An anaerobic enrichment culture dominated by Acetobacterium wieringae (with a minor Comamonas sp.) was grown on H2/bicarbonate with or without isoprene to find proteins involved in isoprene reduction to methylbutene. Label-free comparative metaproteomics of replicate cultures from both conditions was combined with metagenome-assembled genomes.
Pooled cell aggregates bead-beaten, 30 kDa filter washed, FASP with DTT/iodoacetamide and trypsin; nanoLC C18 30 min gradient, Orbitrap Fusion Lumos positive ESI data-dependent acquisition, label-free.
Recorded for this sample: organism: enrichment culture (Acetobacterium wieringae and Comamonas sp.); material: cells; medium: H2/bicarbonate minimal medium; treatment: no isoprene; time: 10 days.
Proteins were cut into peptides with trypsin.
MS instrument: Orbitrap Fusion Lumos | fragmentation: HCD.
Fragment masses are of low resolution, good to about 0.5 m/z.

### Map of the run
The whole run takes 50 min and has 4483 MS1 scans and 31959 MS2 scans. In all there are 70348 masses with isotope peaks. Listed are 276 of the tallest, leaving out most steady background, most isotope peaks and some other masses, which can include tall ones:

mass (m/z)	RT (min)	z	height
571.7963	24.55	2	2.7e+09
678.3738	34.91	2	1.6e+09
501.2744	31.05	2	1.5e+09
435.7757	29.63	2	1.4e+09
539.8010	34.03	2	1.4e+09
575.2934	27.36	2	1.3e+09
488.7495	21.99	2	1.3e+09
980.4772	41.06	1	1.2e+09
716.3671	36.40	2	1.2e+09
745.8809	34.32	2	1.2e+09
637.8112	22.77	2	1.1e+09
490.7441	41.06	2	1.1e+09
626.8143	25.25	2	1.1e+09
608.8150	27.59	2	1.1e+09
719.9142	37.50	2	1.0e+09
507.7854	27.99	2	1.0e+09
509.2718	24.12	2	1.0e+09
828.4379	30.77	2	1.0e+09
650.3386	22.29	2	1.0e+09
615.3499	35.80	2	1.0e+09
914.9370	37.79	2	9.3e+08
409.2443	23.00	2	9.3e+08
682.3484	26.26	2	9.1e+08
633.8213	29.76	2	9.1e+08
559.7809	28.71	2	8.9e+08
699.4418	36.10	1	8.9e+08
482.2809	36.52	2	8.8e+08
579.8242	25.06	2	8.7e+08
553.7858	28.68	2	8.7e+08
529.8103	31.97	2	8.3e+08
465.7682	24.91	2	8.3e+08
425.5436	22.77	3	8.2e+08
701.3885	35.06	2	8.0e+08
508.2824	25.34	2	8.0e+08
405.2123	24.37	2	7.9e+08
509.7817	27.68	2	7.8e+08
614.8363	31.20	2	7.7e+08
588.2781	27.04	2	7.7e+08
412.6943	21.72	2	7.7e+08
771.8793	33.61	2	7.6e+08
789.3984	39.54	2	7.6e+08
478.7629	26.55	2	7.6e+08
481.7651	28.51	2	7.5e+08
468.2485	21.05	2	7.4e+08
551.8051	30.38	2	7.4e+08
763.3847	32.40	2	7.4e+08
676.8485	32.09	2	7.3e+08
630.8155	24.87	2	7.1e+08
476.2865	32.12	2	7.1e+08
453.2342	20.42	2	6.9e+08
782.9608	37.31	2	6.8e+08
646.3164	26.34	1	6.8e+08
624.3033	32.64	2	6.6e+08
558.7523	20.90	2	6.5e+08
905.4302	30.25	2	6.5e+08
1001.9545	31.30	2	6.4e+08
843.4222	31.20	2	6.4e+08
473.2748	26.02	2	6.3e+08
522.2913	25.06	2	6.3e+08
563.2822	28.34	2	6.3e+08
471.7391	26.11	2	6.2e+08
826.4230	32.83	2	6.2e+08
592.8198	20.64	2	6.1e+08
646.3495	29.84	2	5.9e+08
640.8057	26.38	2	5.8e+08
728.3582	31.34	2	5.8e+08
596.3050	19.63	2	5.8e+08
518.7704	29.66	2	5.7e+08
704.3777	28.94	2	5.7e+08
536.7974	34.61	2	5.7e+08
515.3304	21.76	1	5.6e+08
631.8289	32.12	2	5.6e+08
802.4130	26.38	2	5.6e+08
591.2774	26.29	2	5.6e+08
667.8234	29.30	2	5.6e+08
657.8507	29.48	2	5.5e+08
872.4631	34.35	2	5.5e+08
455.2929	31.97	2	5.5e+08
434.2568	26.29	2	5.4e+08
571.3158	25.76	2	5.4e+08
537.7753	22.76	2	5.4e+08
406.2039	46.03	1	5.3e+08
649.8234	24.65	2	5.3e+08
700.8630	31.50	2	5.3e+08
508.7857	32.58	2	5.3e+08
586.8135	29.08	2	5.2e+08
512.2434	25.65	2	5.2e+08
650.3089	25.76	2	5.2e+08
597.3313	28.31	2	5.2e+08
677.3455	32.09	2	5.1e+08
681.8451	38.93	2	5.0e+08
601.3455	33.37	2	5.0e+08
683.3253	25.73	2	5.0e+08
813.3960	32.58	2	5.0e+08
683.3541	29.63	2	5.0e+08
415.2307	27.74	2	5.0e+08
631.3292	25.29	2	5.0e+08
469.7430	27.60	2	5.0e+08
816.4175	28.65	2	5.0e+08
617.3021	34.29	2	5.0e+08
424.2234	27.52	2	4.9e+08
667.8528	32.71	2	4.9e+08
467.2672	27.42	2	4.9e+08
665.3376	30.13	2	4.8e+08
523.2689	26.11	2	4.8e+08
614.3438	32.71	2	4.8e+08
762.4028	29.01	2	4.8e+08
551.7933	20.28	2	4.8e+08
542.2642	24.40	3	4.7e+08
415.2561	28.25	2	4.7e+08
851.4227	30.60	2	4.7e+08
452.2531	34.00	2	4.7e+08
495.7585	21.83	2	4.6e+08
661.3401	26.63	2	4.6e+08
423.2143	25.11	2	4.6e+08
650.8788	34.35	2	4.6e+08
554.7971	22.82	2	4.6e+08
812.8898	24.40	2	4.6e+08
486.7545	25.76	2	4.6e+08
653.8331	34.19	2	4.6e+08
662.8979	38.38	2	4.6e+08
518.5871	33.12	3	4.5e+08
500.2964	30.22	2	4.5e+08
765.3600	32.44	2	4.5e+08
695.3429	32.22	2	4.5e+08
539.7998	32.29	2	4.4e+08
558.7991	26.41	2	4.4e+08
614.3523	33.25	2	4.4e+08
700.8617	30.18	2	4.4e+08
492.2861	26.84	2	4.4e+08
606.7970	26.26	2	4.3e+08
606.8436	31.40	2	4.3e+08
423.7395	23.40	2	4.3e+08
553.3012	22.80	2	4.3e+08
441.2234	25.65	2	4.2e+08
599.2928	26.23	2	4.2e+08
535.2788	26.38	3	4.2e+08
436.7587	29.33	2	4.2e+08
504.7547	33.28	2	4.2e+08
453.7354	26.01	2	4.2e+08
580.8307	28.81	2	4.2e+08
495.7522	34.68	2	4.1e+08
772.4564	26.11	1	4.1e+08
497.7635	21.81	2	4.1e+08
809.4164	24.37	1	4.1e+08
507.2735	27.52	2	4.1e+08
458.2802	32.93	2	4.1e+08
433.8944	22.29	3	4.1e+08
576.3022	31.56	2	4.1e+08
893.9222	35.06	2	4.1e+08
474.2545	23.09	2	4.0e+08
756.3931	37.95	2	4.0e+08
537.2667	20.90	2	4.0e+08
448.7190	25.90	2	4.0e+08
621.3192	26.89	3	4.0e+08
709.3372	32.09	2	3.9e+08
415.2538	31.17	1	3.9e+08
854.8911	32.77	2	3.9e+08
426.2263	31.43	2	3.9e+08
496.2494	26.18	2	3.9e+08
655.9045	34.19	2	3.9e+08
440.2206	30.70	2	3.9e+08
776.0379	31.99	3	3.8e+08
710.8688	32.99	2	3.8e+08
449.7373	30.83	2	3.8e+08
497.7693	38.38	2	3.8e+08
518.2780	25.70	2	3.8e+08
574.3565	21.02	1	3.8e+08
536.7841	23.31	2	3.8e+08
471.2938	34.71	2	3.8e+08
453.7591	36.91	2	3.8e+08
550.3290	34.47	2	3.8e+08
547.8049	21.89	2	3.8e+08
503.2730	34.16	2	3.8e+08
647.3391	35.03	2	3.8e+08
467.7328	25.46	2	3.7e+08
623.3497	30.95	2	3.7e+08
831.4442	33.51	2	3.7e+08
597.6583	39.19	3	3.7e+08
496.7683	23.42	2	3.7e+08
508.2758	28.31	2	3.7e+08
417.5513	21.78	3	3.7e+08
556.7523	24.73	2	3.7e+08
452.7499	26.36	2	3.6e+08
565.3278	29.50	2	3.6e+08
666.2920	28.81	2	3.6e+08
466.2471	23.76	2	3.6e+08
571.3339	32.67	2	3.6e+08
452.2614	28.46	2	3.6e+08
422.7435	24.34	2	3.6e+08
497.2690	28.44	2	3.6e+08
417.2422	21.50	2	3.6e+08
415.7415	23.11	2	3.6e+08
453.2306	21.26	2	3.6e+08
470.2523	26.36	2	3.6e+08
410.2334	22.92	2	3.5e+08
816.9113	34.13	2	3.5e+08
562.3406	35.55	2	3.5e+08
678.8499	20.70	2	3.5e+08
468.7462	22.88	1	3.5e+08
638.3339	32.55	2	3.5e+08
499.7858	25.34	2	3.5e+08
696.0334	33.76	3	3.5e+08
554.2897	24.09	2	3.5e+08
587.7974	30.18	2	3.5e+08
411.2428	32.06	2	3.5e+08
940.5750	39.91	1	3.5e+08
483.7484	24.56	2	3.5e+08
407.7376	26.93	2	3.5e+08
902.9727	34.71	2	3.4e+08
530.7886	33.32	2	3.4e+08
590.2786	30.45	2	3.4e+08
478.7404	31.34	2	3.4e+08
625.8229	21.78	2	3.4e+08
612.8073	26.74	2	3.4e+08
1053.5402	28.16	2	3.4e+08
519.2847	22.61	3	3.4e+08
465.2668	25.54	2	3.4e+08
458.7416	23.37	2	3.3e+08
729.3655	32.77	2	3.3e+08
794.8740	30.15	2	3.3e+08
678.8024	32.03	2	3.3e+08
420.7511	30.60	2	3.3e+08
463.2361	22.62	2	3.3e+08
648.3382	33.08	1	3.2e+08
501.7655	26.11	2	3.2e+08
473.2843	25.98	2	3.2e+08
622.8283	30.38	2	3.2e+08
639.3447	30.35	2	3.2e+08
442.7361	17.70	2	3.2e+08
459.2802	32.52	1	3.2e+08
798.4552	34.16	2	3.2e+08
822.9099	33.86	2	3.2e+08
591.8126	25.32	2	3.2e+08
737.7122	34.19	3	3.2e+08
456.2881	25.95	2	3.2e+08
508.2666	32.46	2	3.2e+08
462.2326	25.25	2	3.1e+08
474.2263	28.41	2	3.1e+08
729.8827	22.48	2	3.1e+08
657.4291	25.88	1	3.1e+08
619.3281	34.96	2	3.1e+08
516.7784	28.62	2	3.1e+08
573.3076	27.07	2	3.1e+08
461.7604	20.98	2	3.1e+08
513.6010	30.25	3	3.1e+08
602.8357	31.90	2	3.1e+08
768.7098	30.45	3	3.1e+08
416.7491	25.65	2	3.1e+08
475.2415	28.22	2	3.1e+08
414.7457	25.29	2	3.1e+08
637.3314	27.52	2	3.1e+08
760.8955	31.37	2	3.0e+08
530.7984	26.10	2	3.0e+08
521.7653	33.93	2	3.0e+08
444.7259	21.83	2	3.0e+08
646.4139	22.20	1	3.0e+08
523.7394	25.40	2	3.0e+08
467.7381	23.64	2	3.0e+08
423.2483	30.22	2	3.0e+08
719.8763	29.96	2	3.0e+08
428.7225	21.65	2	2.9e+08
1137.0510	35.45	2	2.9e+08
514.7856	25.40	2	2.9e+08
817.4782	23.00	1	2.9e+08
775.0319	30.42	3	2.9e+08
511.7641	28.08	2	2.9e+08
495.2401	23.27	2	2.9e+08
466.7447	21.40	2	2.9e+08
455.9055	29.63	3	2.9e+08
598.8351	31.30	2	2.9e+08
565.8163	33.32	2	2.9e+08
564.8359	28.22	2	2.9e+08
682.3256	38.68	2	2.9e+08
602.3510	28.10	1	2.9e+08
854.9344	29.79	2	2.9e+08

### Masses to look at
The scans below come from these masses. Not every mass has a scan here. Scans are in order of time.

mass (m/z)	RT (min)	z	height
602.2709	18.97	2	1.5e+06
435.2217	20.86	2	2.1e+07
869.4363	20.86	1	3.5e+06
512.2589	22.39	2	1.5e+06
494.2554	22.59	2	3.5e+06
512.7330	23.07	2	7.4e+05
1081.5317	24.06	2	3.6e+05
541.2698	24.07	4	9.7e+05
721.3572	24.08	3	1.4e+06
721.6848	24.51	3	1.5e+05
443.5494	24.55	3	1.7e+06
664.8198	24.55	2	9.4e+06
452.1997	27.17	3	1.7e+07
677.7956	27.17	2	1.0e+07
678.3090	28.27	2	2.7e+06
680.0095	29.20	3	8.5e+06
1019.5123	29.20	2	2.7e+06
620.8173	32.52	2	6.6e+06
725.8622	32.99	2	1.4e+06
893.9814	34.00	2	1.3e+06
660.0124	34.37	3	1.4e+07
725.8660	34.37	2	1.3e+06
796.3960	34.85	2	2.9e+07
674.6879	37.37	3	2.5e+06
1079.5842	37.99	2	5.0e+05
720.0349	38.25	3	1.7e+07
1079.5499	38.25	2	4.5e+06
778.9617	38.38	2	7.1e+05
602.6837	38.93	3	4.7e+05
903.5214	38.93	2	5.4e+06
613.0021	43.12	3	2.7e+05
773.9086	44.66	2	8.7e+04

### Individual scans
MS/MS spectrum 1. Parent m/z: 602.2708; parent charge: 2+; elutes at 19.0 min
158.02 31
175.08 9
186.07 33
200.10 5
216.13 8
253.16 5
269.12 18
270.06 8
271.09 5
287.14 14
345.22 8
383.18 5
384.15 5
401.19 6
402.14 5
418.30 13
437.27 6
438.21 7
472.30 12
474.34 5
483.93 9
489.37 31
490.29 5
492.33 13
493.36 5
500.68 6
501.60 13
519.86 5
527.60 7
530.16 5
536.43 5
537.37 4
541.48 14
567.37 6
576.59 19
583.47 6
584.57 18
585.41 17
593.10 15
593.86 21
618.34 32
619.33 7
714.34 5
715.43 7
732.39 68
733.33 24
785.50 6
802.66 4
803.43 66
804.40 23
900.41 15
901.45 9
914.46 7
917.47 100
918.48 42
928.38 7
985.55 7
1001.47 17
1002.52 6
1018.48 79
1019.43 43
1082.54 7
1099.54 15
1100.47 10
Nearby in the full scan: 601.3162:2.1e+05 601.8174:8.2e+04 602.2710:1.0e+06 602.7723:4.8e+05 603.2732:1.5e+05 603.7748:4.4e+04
What each peak is:
158.02: a2
175.08: y1
186.07: b2
269.12: b3-H2O
287.14: b3
383.18: b4-H2O
418.30: y3
472.30: b5
489.37: y4
490.29: y4 M+1
593.10: precursor-H2O++
618.34: y5
619.33: y5 M+1
714.34: y6-H2O
732.39: y6
733.33: y6 M+1
785.50: y7-H2O
803.43: y7
804.40: y7 M+1
900.41: b9
901.45: b9 M+1
917.47: y8
918.48: y8 M+1
1001.47: y9-NH3 or a10
1018.48: y9
1019.43: y9 M+1
Match: NATNANEANER
Reliability: 0.99

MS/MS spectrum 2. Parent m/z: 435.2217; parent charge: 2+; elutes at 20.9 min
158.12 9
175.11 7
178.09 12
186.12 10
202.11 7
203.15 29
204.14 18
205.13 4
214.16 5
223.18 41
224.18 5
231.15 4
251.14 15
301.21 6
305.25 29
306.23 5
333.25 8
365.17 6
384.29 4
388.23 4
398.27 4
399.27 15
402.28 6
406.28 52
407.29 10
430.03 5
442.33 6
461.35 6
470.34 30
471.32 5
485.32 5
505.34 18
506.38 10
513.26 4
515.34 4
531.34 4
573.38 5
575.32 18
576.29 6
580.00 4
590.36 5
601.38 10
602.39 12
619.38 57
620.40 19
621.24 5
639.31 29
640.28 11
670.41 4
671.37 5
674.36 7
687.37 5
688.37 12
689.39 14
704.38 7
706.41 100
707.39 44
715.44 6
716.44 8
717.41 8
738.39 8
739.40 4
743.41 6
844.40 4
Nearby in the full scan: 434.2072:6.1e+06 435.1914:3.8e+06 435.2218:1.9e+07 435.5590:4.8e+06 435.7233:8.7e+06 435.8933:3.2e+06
What each peak is:
186.12: y2-H2O
204.14: y2
223.18: a2
251.14: b2
305.25: y3
365.17: b3
388.23: y4-H2O
406.28: y4
407.29: y4 M+1
505.34: y5
601.38: y6-H2O
602.39: y6-NH3
619.38: y6
620.40: y6 M+1
688.37: y7-H2O
689.39: y7-NH3
706.41: y7
707.39: y7 M+1
Match: YSNVTTGK
Reliability: 0.99

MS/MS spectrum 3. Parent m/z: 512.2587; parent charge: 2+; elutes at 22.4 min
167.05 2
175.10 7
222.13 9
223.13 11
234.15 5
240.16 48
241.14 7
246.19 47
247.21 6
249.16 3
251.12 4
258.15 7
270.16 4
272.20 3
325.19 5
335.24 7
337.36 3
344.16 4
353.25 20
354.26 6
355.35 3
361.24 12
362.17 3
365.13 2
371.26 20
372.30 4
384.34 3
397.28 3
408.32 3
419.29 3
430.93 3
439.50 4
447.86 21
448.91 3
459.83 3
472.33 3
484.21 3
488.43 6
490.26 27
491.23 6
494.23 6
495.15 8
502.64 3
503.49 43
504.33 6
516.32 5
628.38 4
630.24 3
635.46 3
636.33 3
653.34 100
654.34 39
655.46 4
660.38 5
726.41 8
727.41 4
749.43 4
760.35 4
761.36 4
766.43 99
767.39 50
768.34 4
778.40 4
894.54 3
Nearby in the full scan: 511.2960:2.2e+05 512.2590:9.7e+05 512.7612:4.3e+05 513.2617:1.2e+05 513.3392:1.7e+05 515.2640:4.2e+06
What each peak is:
175.10: y1
240.16: b2-H2O
246.19: y2
258.15: b2
344.16: y3-NH3
353.25: b3-H2O
361.24: y3
362.17: y3 M+1
371.26: b3
372.30: b3 M+1
447.86: y7++
472.33: y4-H2O
490.26: y4
491.23: y4 M+1
503.49: precursor-H2O++
516.32: b4-H2O
653.34: y5
654.34: y5 M+1
749.43: y6-NH3
760.35: b6-H2O
766.43: y6
767.39: y6 M+1
778.40: b6
894.54: y7
Match: EKIYEDAR
Reliability: 0.99

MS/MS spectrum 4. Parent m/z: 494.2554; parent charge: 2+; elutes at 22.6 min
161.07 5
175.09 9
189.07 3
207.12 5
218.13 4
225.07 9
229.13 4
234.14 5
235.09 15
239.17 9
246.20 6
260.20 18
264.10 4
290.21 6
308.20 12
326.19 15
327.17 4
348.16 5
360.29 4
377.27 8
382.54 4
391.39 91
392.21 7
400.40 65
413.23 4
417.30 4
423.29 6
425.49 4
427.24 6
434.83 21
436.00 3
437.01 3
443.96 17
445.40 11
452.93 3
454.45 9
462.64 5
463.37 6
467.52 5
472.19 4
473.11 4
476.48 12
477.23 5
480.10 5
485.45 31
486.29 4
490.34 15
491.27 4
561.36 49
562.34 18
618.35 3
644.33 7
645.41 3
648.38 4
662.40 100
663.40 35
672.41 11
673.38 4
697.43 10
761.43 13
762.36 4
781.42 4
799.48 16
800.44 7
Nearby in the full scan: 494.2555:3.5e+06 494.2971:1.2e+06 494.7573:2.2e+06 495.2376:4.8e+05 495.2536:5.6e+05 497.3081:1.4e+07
What each peak is:
161.07: a2
175.09: y1
189.07: b2
229.13: y2-NH3
246.20: y2
308.20: b3-H2O
326.19: b3
360.29: y3-NH3
377.27: y3
391.39: y7-H2O++
400.40: y7++
427.24: b4
434.83: y8-H2O++
443.96: y8++
485.45: precursor-H2O++
490.34: y4
491.27: y4 M+1
561.36: y5
562.34: y5 M+1
644.33: y6-H2O
662.40: y6
663.40: y6 M+1
781.42: y7-H2O
799.48: y7
800.44: y7 M+1
Match: TSHTAIMAR
Reliability: 0.99

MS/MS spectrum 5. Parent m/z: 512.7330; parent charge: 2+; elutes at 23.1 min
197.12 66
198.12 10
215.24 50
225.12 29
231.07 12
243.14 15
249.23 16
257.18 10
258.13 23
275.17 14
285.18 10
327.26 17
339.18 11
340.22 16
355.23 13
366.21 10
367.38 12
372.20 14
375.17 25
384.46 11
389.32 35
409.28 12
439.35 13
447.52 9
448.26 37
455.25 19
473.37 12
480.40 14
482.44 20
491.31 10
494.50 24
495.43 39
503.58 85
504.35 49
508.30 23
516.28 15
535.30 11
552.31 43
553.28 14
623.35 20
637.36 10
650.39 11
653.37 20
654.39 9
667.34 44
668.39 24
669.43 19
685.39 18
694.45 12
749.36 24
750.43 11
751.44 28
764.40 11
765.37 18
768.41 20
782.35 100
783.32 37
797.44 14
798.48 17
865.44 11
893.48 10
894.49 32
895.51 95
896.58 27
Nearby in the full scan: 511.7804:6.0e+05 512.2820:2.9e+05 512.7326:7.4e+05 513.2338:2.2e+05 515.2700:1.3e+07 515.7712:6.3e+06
What each peak is:
215.24: a2
225.12: b2-H2O
243.14: b2
257.18: y2-H2O
258.13: y2-NH3
275.17: y2
340.22: b3-H2O
372.20: y3-NH3
389.32: y3
448.26: y7++
455.25: b4-H2O
503.58: precursor-H2O++
535.30: y4-NH3
552.31: y4
553.28: y4 M+1
667.34: y5
668.39: y5 M+1
764.40: y6-H2O
765.37: y6-NH3
782.35: y6
783.32: y6 M+1
895.51: y7
896.58: y7 M+1
Match: ELDDYNQK
Reliability: 0.98

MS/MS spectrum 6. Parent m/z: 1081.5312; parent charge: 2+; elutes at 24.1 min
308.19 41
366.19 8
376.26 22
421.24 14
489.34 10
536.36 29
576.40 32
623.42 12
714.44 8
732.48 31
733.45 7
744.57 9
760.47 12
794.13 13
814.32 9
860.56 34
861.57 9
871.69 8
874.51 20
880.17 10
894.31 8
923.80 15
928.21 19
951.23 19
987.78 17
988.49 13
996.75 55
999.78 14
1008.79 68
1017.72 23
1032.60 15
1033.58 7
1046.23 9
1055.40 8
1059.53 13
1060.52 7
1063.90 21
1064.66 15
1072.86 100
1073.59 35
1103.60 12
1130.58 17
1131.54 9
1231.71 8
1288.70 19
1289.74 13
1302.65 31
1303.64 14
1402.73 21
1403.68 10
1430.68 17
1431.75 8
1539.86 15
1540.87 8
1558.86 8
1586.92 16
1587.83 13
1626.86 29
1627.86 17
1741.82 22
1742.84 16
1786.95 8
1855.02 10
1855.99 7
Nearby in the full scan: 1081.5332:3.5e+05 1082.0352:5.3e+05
What each peak is:
308.19: b3
376.26: y3
421.24: b4
489.34: y4
536.36: b5
576.40: y5
623.42: b6
714.44: y7-H2O
732.48: y7
733.45: y7 M+1
744.57: b16++
760.47: b7
794.13: b17++
860.56: y8
861.57: y8 M+1
871.69: y18++
874.51: b8
894.31: b19++
928.21: y19++
951.23: b20++
987.78: y20-H2O++
988.49: b10
996.75: y20++
1008.79: b21++
1032.60: y10
1033.58: y10 M+1
1046.23: y21++
1059.53: b11
1060.52: b11 M+1
1072.86: precursor-H2O++
1103.60: y11
1130.58: b12
1131.54: b12 M+1
1231.71: y13
1288.70: y14
1289.74: y14 M+1
1302.65: b14
1303.64: b14 M+1
1402.73: y15
1403.68: y15 M+1
1430.68: b15
1431.75: b15 M+1
1539.86: y16
1540.87: y16 M+1
1558.86: a17
1586.92: b17
1587.83: b17 M+1
1626.86: y17
1627.86: y17 M+1
1741.82: y18
1742.84: y18 M+1
1786.95: b19
1855.02: y19
1855.99: y19 M+1
Match: AVHLDSHNGGAAGDKGVSINDK
Reliability: 0.99

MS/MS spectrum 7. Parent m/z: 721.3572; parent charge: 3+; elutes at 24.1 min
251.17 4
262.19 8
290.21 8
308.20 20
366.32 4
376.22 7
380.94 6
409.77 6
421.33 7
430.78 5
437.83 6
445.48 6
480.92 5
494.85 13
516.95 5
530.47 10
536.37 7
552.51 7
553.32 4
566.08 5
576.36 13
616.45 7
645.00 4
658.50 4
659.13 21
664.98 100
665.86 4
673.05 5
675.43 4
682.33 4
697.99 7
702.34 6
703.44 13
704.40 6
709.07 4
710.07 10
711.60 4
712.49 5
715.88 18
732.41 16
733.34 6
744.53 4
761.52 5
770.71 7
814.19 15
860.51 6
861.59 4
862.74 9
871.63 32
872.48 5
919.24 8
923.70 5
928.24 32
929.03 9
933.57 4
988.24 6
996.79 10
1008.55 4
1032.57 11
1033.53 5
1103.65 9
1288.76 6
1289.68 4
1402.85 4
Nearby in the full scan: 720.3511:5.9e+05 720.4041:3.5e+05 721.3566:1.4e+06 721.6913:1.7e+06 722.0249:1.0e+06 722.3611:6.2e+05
The same neutral mass as scan 6, in a different charge state and at about the same time. Recurring here: that scan's y8, y10, y11, y14, y15, y18++, y19++ and y20++.
What each peak is:
262.19: y2
290.21: b3-H2O
308.20: b3
376.22: y3
421.33: b4
430.78: y8++
437.83: b8++
494.85: b10++
516.95: y10++
530.47: b11++
536.37: b5
552.51: y11++
576.36: y5
616.45: y13++
645.00: y14++
664.98: y20+++
675.43: y6
715.88: b15++
732.41: y7
733.34: y7 M+1
744.53: b16++
814.19: y17++
860.51: y8
861.59: y8 M+1
871.63: y18++
919.24: y19-H2O++
928.24: y19++
996.79: y20++
1008.55: b21++
1032.57: y10
1033.53: y10 M+1
1103.65: y11
1288.76: y14
1289.68: y14 M+1
1402.85: y15
Match: AVHLDSHNGGAAGDKGVSINDK
Reliability: 0.99

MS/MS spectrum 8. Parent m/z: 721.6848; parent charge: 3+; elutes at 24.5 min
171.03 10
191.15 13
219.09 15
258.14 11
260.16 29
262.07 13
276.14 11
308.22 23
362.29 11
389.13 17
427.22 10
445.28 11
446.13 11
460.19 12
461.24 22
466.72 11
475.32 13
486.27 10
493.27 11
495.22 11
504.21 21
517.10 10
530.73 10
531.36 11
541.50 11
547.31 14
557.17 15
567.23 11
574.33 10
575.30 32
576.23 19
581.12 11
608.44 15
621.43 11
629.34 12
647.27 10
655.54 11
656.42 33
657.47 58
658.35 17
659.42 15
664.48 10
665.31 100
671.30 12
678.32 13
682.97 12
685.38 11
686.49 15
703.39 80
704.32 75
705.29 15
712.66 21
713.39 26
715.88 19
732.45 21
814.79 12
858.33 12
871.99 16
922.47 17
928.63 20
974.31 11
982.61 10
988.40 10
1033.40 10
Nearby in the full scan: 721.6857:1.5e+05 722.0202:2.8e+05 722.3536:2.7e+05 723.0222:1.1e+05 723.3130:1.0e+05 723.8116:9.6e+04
Compared with scan 7, this peptide measures about 0.98 Da heavier. Recurring here: that scan's b3, b10++, b11++, y2, y7, y18++, y19++ and y20+++.
What each peak is:
171.03: b2
262.07: y2
308.22: b3
466.72: b9++
495.22: b10++
530.73: b11++
657.47: y6-H2O
658.35: y6-H2O M+1
665.31: y20+++
715.88: precursor-H2O+++
732.45: y7
814.79: y17++
871.99: y18++
928.63: y19++
Match: AVHLDSHN(+0.98)GGAAGDKGVSINDK
Reliability: 0.80

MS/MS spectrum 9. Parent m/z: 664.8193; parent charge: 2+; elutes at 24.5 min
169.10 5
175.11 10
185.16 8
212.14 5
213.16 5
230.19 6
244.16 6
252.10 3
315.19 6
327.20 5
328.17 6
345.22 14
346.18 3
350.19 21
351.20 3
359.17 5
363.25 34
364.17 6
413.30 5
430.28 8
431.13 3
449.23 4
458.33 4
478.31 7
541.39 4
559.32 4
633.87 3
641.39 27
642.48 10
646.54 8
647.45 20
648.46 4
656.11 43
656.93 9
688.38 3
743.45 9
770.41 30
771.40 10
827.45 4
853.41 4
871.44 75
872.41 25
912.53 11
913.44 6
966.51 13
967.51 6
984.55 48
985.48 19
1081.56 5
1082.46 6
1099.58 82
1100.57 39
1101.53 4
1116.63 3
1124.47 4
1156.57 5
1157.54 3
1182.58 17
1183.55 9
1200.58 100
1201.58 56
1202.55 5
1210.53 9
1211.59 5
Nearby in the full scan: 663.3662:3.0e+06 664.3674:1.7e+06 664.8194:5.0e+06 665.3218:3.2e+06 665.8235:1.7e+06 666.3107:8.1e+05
What each peak is:
175.11: y1
212.14: b2-H2O
230.19: b2
244.16: y2-H2O
327.20: b3-H2O
328.17: b3-NH3
345.22: b3
363.25: y3
364.17: y3 M+1
430.28: a4
458.33: b4
478.31: y4
541.39: b5-H2O
559.32: b5
641.39: y5
642.48: y5 M+1
656.11: precursor-H2O++
688.38: b6
770.41: y6
771.40: y6 M+1
853.41: y7-H2O
871.44: y7
872.41: y7 M+1
966.51: b8
984.55: y8
985.48: y8 M+1
1081.56: y9-H2O
1082.46: y9-NH3
1099.58: y9
1100.57: y9 M+1
1182.58: y10-H2O
1200.58: y10
1201.58: y10 M+1
Match: KTDLTEYDTSR
Reliability: 0.99

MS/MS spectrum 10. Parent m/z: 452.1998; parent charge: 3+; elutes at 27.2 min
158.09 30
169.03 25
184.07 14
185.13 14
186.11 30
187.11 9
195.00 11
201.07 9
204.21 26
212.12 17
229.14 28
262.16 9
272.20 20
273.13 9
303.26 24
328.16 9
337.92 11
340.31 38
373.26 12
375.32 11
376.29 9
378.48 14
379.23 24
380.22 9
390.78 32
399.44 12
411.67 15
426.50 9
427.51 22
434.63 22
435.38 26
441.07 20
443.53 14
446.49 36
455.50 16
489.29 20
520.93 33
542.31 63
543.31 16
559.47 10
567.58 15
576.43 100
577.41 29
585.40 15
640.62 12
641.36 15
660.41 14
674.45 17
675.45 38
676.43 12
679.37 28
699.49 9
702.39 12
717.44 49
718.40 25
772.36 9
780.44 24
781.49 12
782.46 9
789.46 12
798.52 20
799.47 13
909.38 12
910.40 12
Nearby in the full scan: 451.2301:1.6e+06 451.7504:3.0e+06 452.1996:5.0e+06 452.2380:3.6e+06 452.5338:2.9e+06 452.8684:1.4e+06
What each peak is:
158.09: a2 or y1-NH3
186.11: b2
340.31: y5++
379.23: y3
390.78: y6++
446.49: precursor-H2O+++
455.50: y7++
520.93: y8++
542.31: y4
543.31: y4 M+1
576.43: y9-H2O++
585.40: y9++
679.37: y5
780.44: y6
781.49: y6 M+1
909.38: y7
Match: GQEMETHYFGR
Reliability: 0.99

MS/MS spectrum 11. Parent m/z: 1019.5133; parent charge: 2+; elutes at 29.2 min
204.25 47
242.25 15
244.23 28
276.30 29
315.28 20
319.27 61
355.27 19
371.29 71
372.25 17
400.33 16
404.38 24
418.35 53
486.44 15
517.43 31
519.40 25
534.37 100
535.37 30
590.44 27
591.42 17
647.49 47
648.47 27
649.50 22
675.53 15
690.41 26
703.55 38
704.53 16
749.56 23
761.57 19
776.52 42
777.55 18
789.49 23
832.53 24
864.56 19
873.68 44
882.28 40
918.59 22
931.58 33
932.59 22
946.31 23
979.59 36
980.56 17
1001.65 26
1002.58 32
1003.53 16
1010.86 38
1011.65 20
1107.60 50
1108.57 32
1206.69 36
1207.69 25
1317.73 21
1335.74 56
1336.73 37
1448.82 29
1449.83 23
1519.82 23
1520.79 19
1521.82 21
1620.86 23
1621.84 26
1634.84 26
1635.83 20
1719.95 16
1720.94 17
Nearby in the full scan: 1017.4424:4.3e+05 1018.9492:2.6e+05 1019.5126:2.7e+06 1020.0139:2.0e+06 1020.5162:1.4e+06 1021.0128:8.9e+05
What each peak is:
204.25: y2
276.30: b2
319.27: y3
400.33: y4-H2O
404.38: b3
418.35: y4
517.43: y5
519.40: b4
590.44: b5
648.47: y6
675.53: a6
703.55: b6
704.53: b6 M+1
749.56: y7
761.57: b13++
832.53: b7
864.56: y8
882.28: y16++
931.58: b8
932.59: b8 M+1
946.31: y17++
979.59: y9
980.56: y9 M+1
1010.86: precursor-H2O++
1107.60: y10
1108.57: y10 M+1
1206.69: y11
1207.69: y11 M+1
1317.73: y12-H2O
1335.74: y12
1336.73: y12 M+1
1448.82: y13
1449.83: y13 M+1
1519.82: y14
1520.79: y14 M+1
1521.82: b13
1620.86: b14
1621.84: b14 M+1
1634.84: y15
1635.83: y15 M+1
1719.95: b15
1720.94: b15 M+1
Match: FKQDAIEVKDDTMVVDGK
Reliability: 0.99

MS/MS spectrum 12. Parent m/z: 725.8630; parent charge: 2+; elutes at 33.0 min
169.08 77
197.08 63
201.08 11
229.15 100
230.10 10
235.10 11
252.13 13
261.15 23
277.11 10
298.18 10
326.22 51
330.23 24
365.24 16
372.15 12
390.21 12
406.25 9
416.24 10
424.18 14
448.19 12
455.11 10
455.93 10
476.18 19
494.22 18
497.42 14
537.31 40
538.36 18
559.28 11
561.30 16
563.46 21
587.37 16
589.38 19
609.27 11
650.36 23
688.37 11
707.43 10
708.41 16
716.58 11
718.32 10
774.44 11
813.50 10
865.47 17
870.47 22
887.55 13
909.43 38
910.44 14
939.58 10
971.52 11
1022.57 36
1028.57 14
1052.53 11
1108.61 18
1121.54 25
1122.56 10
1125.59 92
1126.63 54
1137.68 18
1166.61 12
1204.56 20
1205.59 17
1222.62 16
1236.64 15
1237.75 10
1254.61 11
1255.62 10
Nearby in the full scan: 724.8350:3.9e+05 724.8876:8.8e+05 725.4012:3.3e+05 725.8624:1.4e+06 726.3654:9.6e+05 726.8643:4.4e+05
What each peak is:
169.08: a2
197.08: b2
261.15: y2
298.18: a3
326.22: b3
390.21: y3
537.31: y4
538.36: y4 M+1
563.46: y10++
650.36: y5
813.50: y6
870.47: y7
971.52: y8
1028.57: y9
1125.59: y10
1126.63: y10 M+1
1236.64: y11-H2O
1237.75: y11-H2O M+1
1254.61: y11
1255.62: y11 M+1
Match: PVEPGTGYIFENK
Reliability: 0.99

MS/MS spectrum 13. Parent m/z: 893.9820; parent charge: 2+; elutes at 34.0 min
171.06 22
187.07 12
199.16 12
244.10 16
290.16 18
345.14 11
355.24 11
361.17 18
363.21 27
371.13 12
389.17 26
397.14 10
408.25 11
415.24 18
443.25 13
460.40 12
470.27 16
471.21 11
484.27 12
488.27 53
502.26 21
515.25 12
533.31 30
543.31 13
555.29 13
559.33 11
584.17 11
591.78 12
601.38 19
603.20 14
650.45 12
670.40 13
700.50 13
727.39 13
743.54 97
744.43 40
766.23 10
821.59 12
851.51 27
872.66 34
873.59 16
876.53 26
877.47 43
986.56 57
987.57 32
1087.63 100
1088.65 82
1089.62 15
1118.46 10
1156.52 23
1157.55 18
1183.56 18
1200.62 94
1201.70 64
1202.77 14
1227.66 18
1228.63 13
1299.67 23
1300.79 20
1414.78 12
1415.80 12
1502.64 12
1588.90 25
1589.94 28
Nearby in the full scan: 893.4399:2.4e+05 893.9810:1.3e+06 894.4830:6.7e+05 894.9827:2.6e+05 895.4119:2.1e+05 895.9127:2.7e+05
What each peak is:
171.06: a2
199.16: b2
244.10: y2-H2O
345.14: y3-H2O or a4
355.24: b4-H2O
363.21: y3
470.27: b5-H2O
488.27: b5
515.25: y5-H2O
533.31: y5
559.33: a6
650.45: y12++
700.50: b7
743.54: y7
744.43: y7 M+1
872.66: y8
873.59: y8 M+1
986.56: y9
987.57: y9 M+1
1087.63: y10
1088.65: y10 M+1
1200.62: y11
1201.70: y11 M+1
1299.67: y12
1300.79: y12 M+1
1414.78: y13
1415.80: y13 M+1
1588.90: y15
1589.94: y15 M+1
Match: VVSSDVLTNEPIGITSR
Reliability: 0.99

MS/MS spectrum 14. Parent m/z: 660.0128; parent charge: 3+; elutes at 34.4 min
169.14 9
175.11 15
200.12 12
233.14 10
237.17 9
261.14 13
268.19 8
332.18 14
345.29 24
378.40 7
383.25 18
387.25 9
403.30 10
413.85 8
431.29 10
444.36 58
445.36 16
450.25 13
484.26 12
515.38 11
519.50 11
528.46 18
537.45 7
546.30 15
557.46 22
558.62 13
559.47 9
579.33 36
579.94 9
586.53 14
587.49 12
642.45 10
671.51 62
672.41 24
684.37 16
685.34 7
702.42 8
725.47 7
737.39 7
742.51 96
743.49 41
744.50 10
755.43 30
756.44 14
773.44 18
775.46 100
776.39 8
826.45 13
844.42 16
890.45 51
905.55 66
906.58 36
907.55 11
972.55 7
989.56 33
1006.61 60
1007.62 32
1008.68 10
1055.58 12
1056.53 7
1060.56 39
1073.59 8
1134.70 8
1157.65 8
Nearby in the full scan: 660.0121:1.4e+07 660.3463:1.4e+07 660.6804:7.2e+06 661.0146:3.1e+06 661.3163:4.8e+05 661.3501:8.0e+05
What each peak is:
175.11: y1
345.29: y3
387.25: b3
444.36: y4
445.36: y4 M+1
484.26: b4-H2O
528.46: b10-H2O++
537.45: b10++
557.46: y5
671.51: y6
672.41: y6 M+1
684.37: b6-H2O
702.42: b6
725.47: y7-NH3
742.51: y7
743.49: y7 M+1
755.43: b7-H2O
773.44: b7
826.45: b8-H2O
844.42: b8
905.55: y8
906.58: y8 M+1
972.55: b9
1006.61: y9
1007.62: y9 M+1
1055.58: b10-H2O
1073.59: b10
1134.70: y10
Match: EEKDSLAAQTYANIVAVR
Reliability: 0.99

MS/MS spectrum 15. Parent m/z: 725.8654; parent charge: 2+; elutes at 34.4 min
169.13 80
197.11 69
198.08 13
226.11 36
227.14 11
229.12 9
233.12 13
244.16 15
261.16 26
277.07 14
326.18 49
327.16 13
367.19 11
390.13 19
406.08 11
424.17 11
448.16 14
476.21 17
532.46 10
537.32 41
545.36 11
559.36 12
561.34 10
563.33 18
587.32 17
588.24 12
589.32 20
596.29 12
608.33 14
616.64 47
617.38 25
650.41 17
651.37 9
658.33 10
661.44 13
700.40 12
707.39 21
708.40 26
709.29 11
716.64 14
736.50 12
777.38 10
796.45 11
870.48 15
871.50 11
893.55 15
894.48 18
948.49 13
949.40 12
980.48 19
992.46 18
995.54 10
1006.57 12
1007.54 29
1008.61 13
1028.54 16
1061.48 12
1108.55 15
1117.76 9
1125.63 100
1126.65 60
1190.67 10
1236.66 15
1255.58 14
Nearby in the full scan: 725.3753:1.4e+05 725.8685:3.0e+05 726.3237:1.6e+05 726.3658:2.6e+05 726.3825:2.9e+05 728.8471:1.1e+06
Same precursor as scan 12. Shared peaks include scan 12's b3, y2, y3, y4, y5, y7, y9 and y10.
What each peak is:
169.13: a2
197.11: b2
244.16: y2-NH3
261.16: y2
326.18: b3
390.13: y3
537.32: y4
563.33: b6-H2O or y10++
650.41: y5
796.45: y6-NH3
870.48: y7
1028.54: y9
1061.48: b10
1108.55: y10-NH3
1125.63: y10
1126.65: y10 M+1
1190.67: b11
1236.66: y11-H2O
Match: PVEPGTGYIFENK
Reliability: 0.99

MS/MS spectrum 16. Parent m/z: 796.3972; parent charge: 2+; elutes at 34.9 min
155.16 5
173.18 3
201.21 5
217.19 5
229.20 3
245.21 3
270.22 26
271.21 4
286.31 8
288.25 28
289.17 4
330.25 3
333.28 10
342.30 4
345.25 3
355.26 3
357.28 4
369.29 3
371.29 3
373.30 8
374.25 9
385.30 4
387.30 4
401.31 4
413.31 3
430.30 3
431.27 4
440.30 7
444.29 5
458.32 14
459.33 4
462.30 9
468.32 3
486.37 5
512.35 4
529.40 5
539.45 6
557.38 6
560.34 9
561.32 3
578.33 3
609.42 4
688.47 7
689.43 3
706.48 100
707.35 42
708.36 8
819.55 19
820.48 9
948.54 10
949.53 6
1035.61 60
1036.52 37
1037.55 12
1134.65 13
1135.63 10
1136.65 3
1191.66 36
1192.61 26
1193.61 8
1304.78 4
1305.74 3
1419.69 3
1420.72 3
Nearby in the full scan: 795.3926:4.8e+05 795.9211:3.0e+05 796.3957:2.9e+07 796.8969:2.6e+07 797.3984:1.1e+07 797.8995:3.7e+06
What each peak is:
155.16: b2-H2O
173.18: b2
270.22: b3-H2O
288.25: b3
333.28: y3
373.30: a4
401.31: b4
430.30: a5
440.30: b5-H2O
444.29: y4-H2O
458.32: b5
459.33: b5 M+1
462.30: y4
529.40: a6
539.45: b6-H2O
557.38: b6
609.42: y5
688.47: y6-H2O
706.48: y6
707.35: y6 M+1
819.55: y7
820.48: y7 M+1
948.54: y8
949.53: y8 M+1
1035.61: y9
1036.52: y9 M+1
1134.65: y10
1135.63: y10 M+1
1191.66: y11
1192.61: y11 M+1
1304.78: y12
1305.74: y12 M+1
1419.69: y13
1420.72: y13 M+1
Match: ATDLGVSEIPFEGEK
Reliability: 0.99

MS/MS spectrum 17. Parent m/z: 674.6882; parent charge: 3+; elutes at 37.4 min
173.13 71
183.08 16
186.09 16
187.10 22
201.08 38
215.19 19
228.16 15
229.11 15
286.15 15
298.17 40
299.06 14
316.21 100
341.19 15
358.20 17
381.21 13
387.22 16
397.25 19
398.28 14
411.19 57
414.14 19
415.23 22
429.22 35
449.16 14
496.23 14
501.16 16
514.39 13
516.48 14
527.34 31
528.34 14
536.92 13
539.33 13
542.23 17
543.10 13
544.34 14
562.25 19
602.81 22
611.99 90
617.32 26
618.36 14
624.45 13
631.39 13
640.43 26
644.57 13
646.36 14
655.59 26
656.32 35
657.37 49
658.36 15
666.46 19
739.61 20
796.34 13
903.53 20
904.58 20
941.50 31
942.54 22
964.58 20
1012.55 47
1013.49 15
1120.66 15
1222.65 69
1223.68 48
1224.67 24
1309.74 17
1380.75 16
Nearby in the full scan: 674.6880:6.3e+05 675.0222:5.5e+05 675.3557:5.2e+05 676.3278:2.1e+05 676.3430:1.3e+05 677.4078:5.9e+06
What each peak is:
173.13: a2
183.08: b2-H2O
201.08: b2
298.17: b3-H2O
316.21: b3
387.22: a4
397.25: b4-H2O
415.23: b4
527.34: y5
536.92: y16+++
611.99: y12++
624.45: b6-H2O
640.43: y6
655.59: y13++
941.50: y9
942.54: y9 M+1
1012.55: y10
1013.49: y10 M+1
1222.65: y12
1223.68: y12 M+1
1309.74: y13
1380.75: y14
Match: SLDVLNASPLASDVIHAGDK
Reliability: 0.99

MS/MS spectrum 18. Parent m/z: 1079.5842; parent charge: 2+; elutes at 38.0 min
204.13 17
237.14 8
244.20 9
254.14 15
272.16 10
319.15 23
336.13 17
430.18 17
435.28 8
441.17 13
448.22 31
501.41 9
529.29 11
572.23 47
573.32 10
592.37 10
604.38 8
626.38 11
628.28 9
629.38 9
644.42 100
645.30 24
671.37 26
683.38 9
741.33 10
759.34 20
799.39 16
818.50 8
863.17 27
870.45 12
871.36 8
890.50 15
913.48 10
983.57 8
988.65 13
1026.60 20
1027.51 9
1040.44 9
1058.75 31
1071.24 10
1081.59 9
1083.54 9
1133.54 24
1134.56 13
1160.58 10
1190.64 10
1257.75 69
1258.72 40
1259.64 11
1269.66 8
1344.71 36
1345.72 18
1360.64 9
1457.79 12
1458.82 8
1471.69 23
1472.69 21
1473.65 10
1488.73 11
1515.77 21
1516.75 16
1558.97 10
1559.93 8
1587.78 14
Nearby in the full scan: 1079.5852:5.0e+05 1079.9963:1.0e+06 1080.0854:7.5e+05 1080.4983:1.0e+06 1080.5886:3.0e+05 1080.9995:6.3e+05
What each peak is:
244.20: a3
254.14: b3-H2O
272.16: b3
572.23: a6 or y12-H2O++
604.38: y6
629.38: y13++
683.38: b7-H2O
818.50: y8
913.48: y9-H2O
988.65: y10
1160.58: y12
1257.75: y13
1258.72: y13 M+1
1344.71: y14
1345.72: y14 M+1
1457.79: y15
1458.82: y15 M+1
1558.97: y16
1559.93: y16 M+1
Match: ASIISQTLSPGDGLTITDAVAK
Reliability: 0.90

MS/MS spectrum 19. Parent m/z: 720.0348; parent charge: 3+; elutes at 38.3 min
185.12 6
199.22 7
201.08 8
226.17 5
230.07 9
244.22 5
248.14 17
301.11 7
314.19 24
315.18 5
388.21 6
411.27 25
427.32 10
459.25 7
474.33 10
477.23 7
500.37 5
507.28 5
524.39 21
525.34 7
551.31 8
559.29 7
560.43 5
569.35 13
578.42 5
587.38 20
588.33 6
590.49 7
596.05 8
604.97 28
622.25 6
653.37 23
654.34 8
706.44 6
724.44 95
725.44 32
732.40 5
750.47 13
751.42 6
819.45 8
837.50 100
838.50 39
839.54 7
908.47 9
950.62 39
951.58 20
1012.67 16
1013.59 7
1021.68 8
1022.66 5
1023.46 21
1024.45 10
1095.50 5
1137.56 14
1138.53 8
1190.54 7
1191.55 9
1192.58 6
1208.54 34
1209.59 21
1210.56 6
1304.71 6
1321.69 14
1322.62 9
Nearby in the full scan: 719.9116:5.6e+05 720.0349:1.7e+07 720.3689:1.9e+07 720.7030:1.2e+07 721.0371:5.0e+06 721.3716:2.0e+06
What each peak is:
226.17: b2-H2O
244.22: b2
248.14: y2
411.27: y3
474.33: b4
507.28: y4-NH3
524.39: y4
525.34: y4 M+1
569.35: b10++ or b5-H2O
587.38: b5
588.33: b5 M+1
604.97: b11++
653.37: y5
654.34: y5 M+1
706.44: y6-H2O
724.44: y6
725.44: y6 M+1
732.40: b6-H2O
750.47: b6
751.42: b6 M+1
819.45: b7-H2O
837.50: y7
838.50: y7 M+1
908.47: b8
950.62: y8
951.58: y8 M+1
1021.68: y9
1022.66: y9 M+1
1023.46: b9
1024.45: b9 M+1
1137.56: b10
1138.53: b10 M+1
1190.54: b11-H2O
1191.55: b11-NH3
1192.58: b11-NH3 M+1
1208.54: b11
1209.59: b11 M+1
1321.69: b12 or y12
Match: DKTEIYSADNALIAELYTK
Reliability: 0.99

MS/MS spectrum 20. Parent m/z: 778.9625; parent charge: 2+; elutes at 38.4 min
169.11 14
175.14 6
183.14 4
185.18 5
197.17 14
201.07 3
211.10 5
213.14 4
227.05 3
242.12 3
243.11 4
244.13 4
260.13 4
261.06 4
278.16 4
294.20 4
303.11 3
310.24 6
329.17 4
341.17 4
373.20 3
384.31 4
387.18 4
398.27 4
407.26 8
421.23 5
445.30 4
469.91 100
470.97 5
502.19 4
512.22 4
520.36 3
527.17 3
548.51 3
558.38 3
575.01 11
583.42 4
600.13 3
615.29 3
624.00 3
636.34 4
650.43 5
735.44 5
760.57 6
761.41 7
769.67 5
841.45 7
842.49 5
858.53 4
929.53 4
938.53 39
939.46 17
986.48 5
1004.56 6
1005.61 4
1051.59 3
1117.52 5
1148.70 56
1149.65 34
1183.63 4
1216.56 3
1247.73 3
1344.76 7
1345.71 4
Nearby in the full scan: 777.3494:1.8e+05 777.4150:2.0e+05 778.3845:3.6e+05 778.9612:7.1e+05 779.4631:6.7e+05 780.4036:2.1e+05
What each peak is:
175.14: y1
185.18: a2
213.14: b2
303.11: y2
310.24: b3
421.23: y7++
469.91: y8++
575.01: y10++
841.45: y7
938.53: y8
939.46: y8 M+1
1051.59: y9
1148.70: y10
1149.65: y10 M+1
1247.73: y11
1344.76: y12
1345.71: y12 M+1
Match: LVPVPLPPLAEQQR
Reliability: 0.95

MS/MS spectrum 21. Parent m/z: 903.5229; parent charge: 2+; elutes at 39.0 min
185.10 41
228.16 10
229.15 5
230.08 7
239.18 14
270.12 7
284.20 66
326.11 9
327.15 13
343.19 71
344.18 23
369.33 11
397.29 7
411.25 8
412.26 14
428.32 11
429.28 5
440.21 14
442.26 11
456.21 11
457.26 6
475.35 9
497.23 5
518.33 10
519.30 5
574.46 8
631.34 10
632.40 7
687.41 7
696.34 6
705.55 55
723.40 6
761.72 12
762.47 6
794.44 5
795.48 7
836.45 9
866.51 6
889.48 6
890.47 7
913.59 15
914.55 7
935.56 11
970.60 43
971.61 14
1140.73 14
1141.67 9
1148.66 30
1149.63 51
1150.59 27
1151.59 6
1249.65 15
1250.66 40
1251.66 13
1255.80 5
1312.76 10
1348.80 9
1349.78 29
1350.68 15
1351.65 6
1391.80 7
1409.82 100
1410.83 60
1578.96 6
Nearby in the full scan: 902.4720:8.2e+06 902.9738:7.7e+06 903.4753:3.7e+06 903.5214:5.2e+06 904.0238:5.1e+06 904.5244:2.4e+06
What each peak is:
185.10: b2
284.20: b3
369.33: a4
397.29: b4
475.35: y5
574.46: y6
687.41: y7
705.55: y15++
723.40: b8
836.45: b9
913.59: y9
914.55: y9 M+1
970.60: y10
971.61: y10 M+1
1140.73: y12
1141.67: y12 M+1
1255.80: y13
1312.76: y14
1391.80: y15-H2O
1409.82: y15
1410.83: y15 M+1
Match: IAVIPGDGIGPEIVGASIK
Reliability: 0.99

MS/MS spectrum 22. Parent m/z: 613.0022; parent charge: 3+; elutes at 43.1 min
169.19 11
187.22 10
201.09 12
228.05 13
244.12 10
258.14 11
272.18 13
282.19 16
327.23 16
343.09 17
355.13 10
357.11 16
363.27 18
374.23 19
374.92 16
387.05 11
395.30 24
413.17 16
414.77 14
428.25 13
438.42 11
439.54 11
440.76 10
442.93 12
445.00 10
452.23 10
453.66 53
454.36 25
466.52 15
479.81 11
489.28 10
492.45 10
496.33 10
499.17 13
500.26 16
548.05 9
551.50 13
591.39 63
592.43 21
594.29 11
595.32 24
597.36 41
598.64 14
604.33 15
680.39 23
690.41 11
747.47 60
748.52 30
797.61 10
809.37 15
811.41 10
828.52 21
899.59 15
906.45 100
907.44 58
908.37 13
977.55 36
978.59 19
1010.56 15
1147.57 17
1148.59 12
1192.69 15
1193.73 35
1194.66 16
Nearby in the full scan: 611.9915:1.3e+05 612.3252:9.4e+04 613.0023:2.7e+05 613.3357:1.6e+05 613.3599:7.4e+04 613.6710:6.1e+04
What each peak is:
169.19: b2
258.14: y2-H2O
282.19: b3
363.27: y3
374.23: b8++
395.30: b4
453.66: y7++
466.52: b10++
489.28: y8++
492.45: b5
591.39: b6
592.43: b6 M+1
680.39: y5
690.41: b7
747.47: b8
748.52: b8 M+1
809.37: y6
906.45: y7
907.44: y7 M+1
977.55: y8
978.59: y8 M+1
1147.57: y10
1148.59: y10 M+1
Match: PALLPVVGIAPEWMSEK
Reliability: 0.99

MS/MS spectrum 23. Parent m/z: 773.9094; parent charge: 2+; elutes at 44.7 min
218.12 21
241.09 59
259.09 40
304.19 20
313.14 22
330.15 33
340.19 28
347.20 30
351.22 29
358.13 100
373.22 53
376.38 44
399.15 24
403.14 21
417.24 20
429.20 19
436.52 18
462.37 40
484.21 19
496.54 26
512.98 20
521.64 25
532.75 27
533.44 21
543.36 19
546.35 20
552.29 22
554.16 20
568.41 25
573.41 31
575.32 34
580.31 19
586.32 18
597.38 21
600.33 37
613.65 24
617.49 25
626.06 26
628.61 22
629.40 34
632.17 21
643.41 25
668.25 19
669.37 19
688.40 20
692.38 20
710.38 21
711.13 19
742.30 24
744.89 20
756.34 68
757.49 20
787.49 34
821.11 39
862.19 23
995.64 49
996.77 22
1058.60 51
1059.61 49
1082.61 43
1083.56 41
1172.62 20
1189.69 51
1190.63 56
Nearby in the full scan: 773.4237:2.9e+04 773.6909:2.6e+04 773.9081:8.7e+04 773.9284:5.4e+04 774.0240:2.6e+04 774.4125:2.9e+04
What each peak is:
218.12: y2
241.09: b2-H2O
259.09: b2
330.15: a3
340.19: b3-H2O
347.20: y3
358.13: b3
462.37: y4
546.35: b5
575.32: y5
688.40: y6
742.30: b7-H2O
787.49: y7
1058.60: y10
1172.62: y11-NH3 or a11
1189.69: y11
Match: (+43.01)-TNVMGTLVLLDEAK
Reliability: 0.85

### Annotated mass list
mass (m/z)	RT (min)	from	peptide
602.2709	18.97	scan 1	NATNANEANER
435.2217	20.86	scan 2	YSNVTTGK
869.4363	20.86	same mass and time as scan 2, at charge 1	YSNVTTGK
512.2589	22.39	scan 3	EKIYEDAR
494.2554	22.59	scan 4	TSHTAIMAR
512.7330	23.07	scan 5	ELDDYNQK
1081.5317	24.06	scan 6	AVHLDSHNGGAAGDKGVSINDK
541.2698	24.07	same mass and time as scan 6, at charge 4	AVHLDSHNGGAAGDKGVSINDK
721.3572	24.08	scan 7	AVHLDSHNGGAAGDKGVSINDK
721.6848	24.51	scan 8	AVHLDSHN(+0.98)GGAAGDKGVSINDK (uncertain)
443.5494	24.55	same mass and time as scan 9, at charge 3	KTDLTEYDTSR
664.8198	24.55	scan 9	KTDLTEYDTSR
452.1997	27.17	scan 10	GQEMETHYFGR
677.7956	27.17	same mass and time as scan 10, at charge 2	GQEMETHYFGR
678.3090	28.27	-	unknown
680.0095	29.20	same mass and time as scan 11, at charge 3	FKQDAIEVKDDTMVVDGK
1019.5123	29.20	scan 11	FKQDAIEVKDDTMVVDGK
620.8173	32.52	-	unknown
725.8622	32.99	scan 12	PVEPGTGYIFENK
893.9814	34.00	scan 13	VVSSDVLTNEPIGITSR
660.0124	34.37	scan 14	EEKDSLAAQTYANIVAVR
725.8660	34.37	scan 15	PVEPGTGYIFENK
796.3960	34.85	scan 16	ATDLGVSEIPFEGEK
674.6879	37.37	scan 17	SLDVLNASPLASDVIHAGDK
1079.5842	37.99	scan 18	ASIISQTLSPGDGLTITDAVAK
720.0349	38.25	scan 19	DKTEIYSADNALIAELYTK
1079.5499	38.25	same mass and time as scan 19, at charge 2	DKTEIYSADNALIAELYTK
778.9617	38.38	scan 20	LVPVPLPPLAEQQR
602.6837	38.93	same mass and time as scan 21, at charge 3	IAVIPGDGIGPEIVGASIK
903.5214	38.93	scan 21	IAVIPGDGIGPEIVGASIK
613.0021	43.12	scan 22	PALLPVVGIAPEWMSEK
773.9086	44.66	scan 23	(+43.01)-TNVMGTLVLLDEAK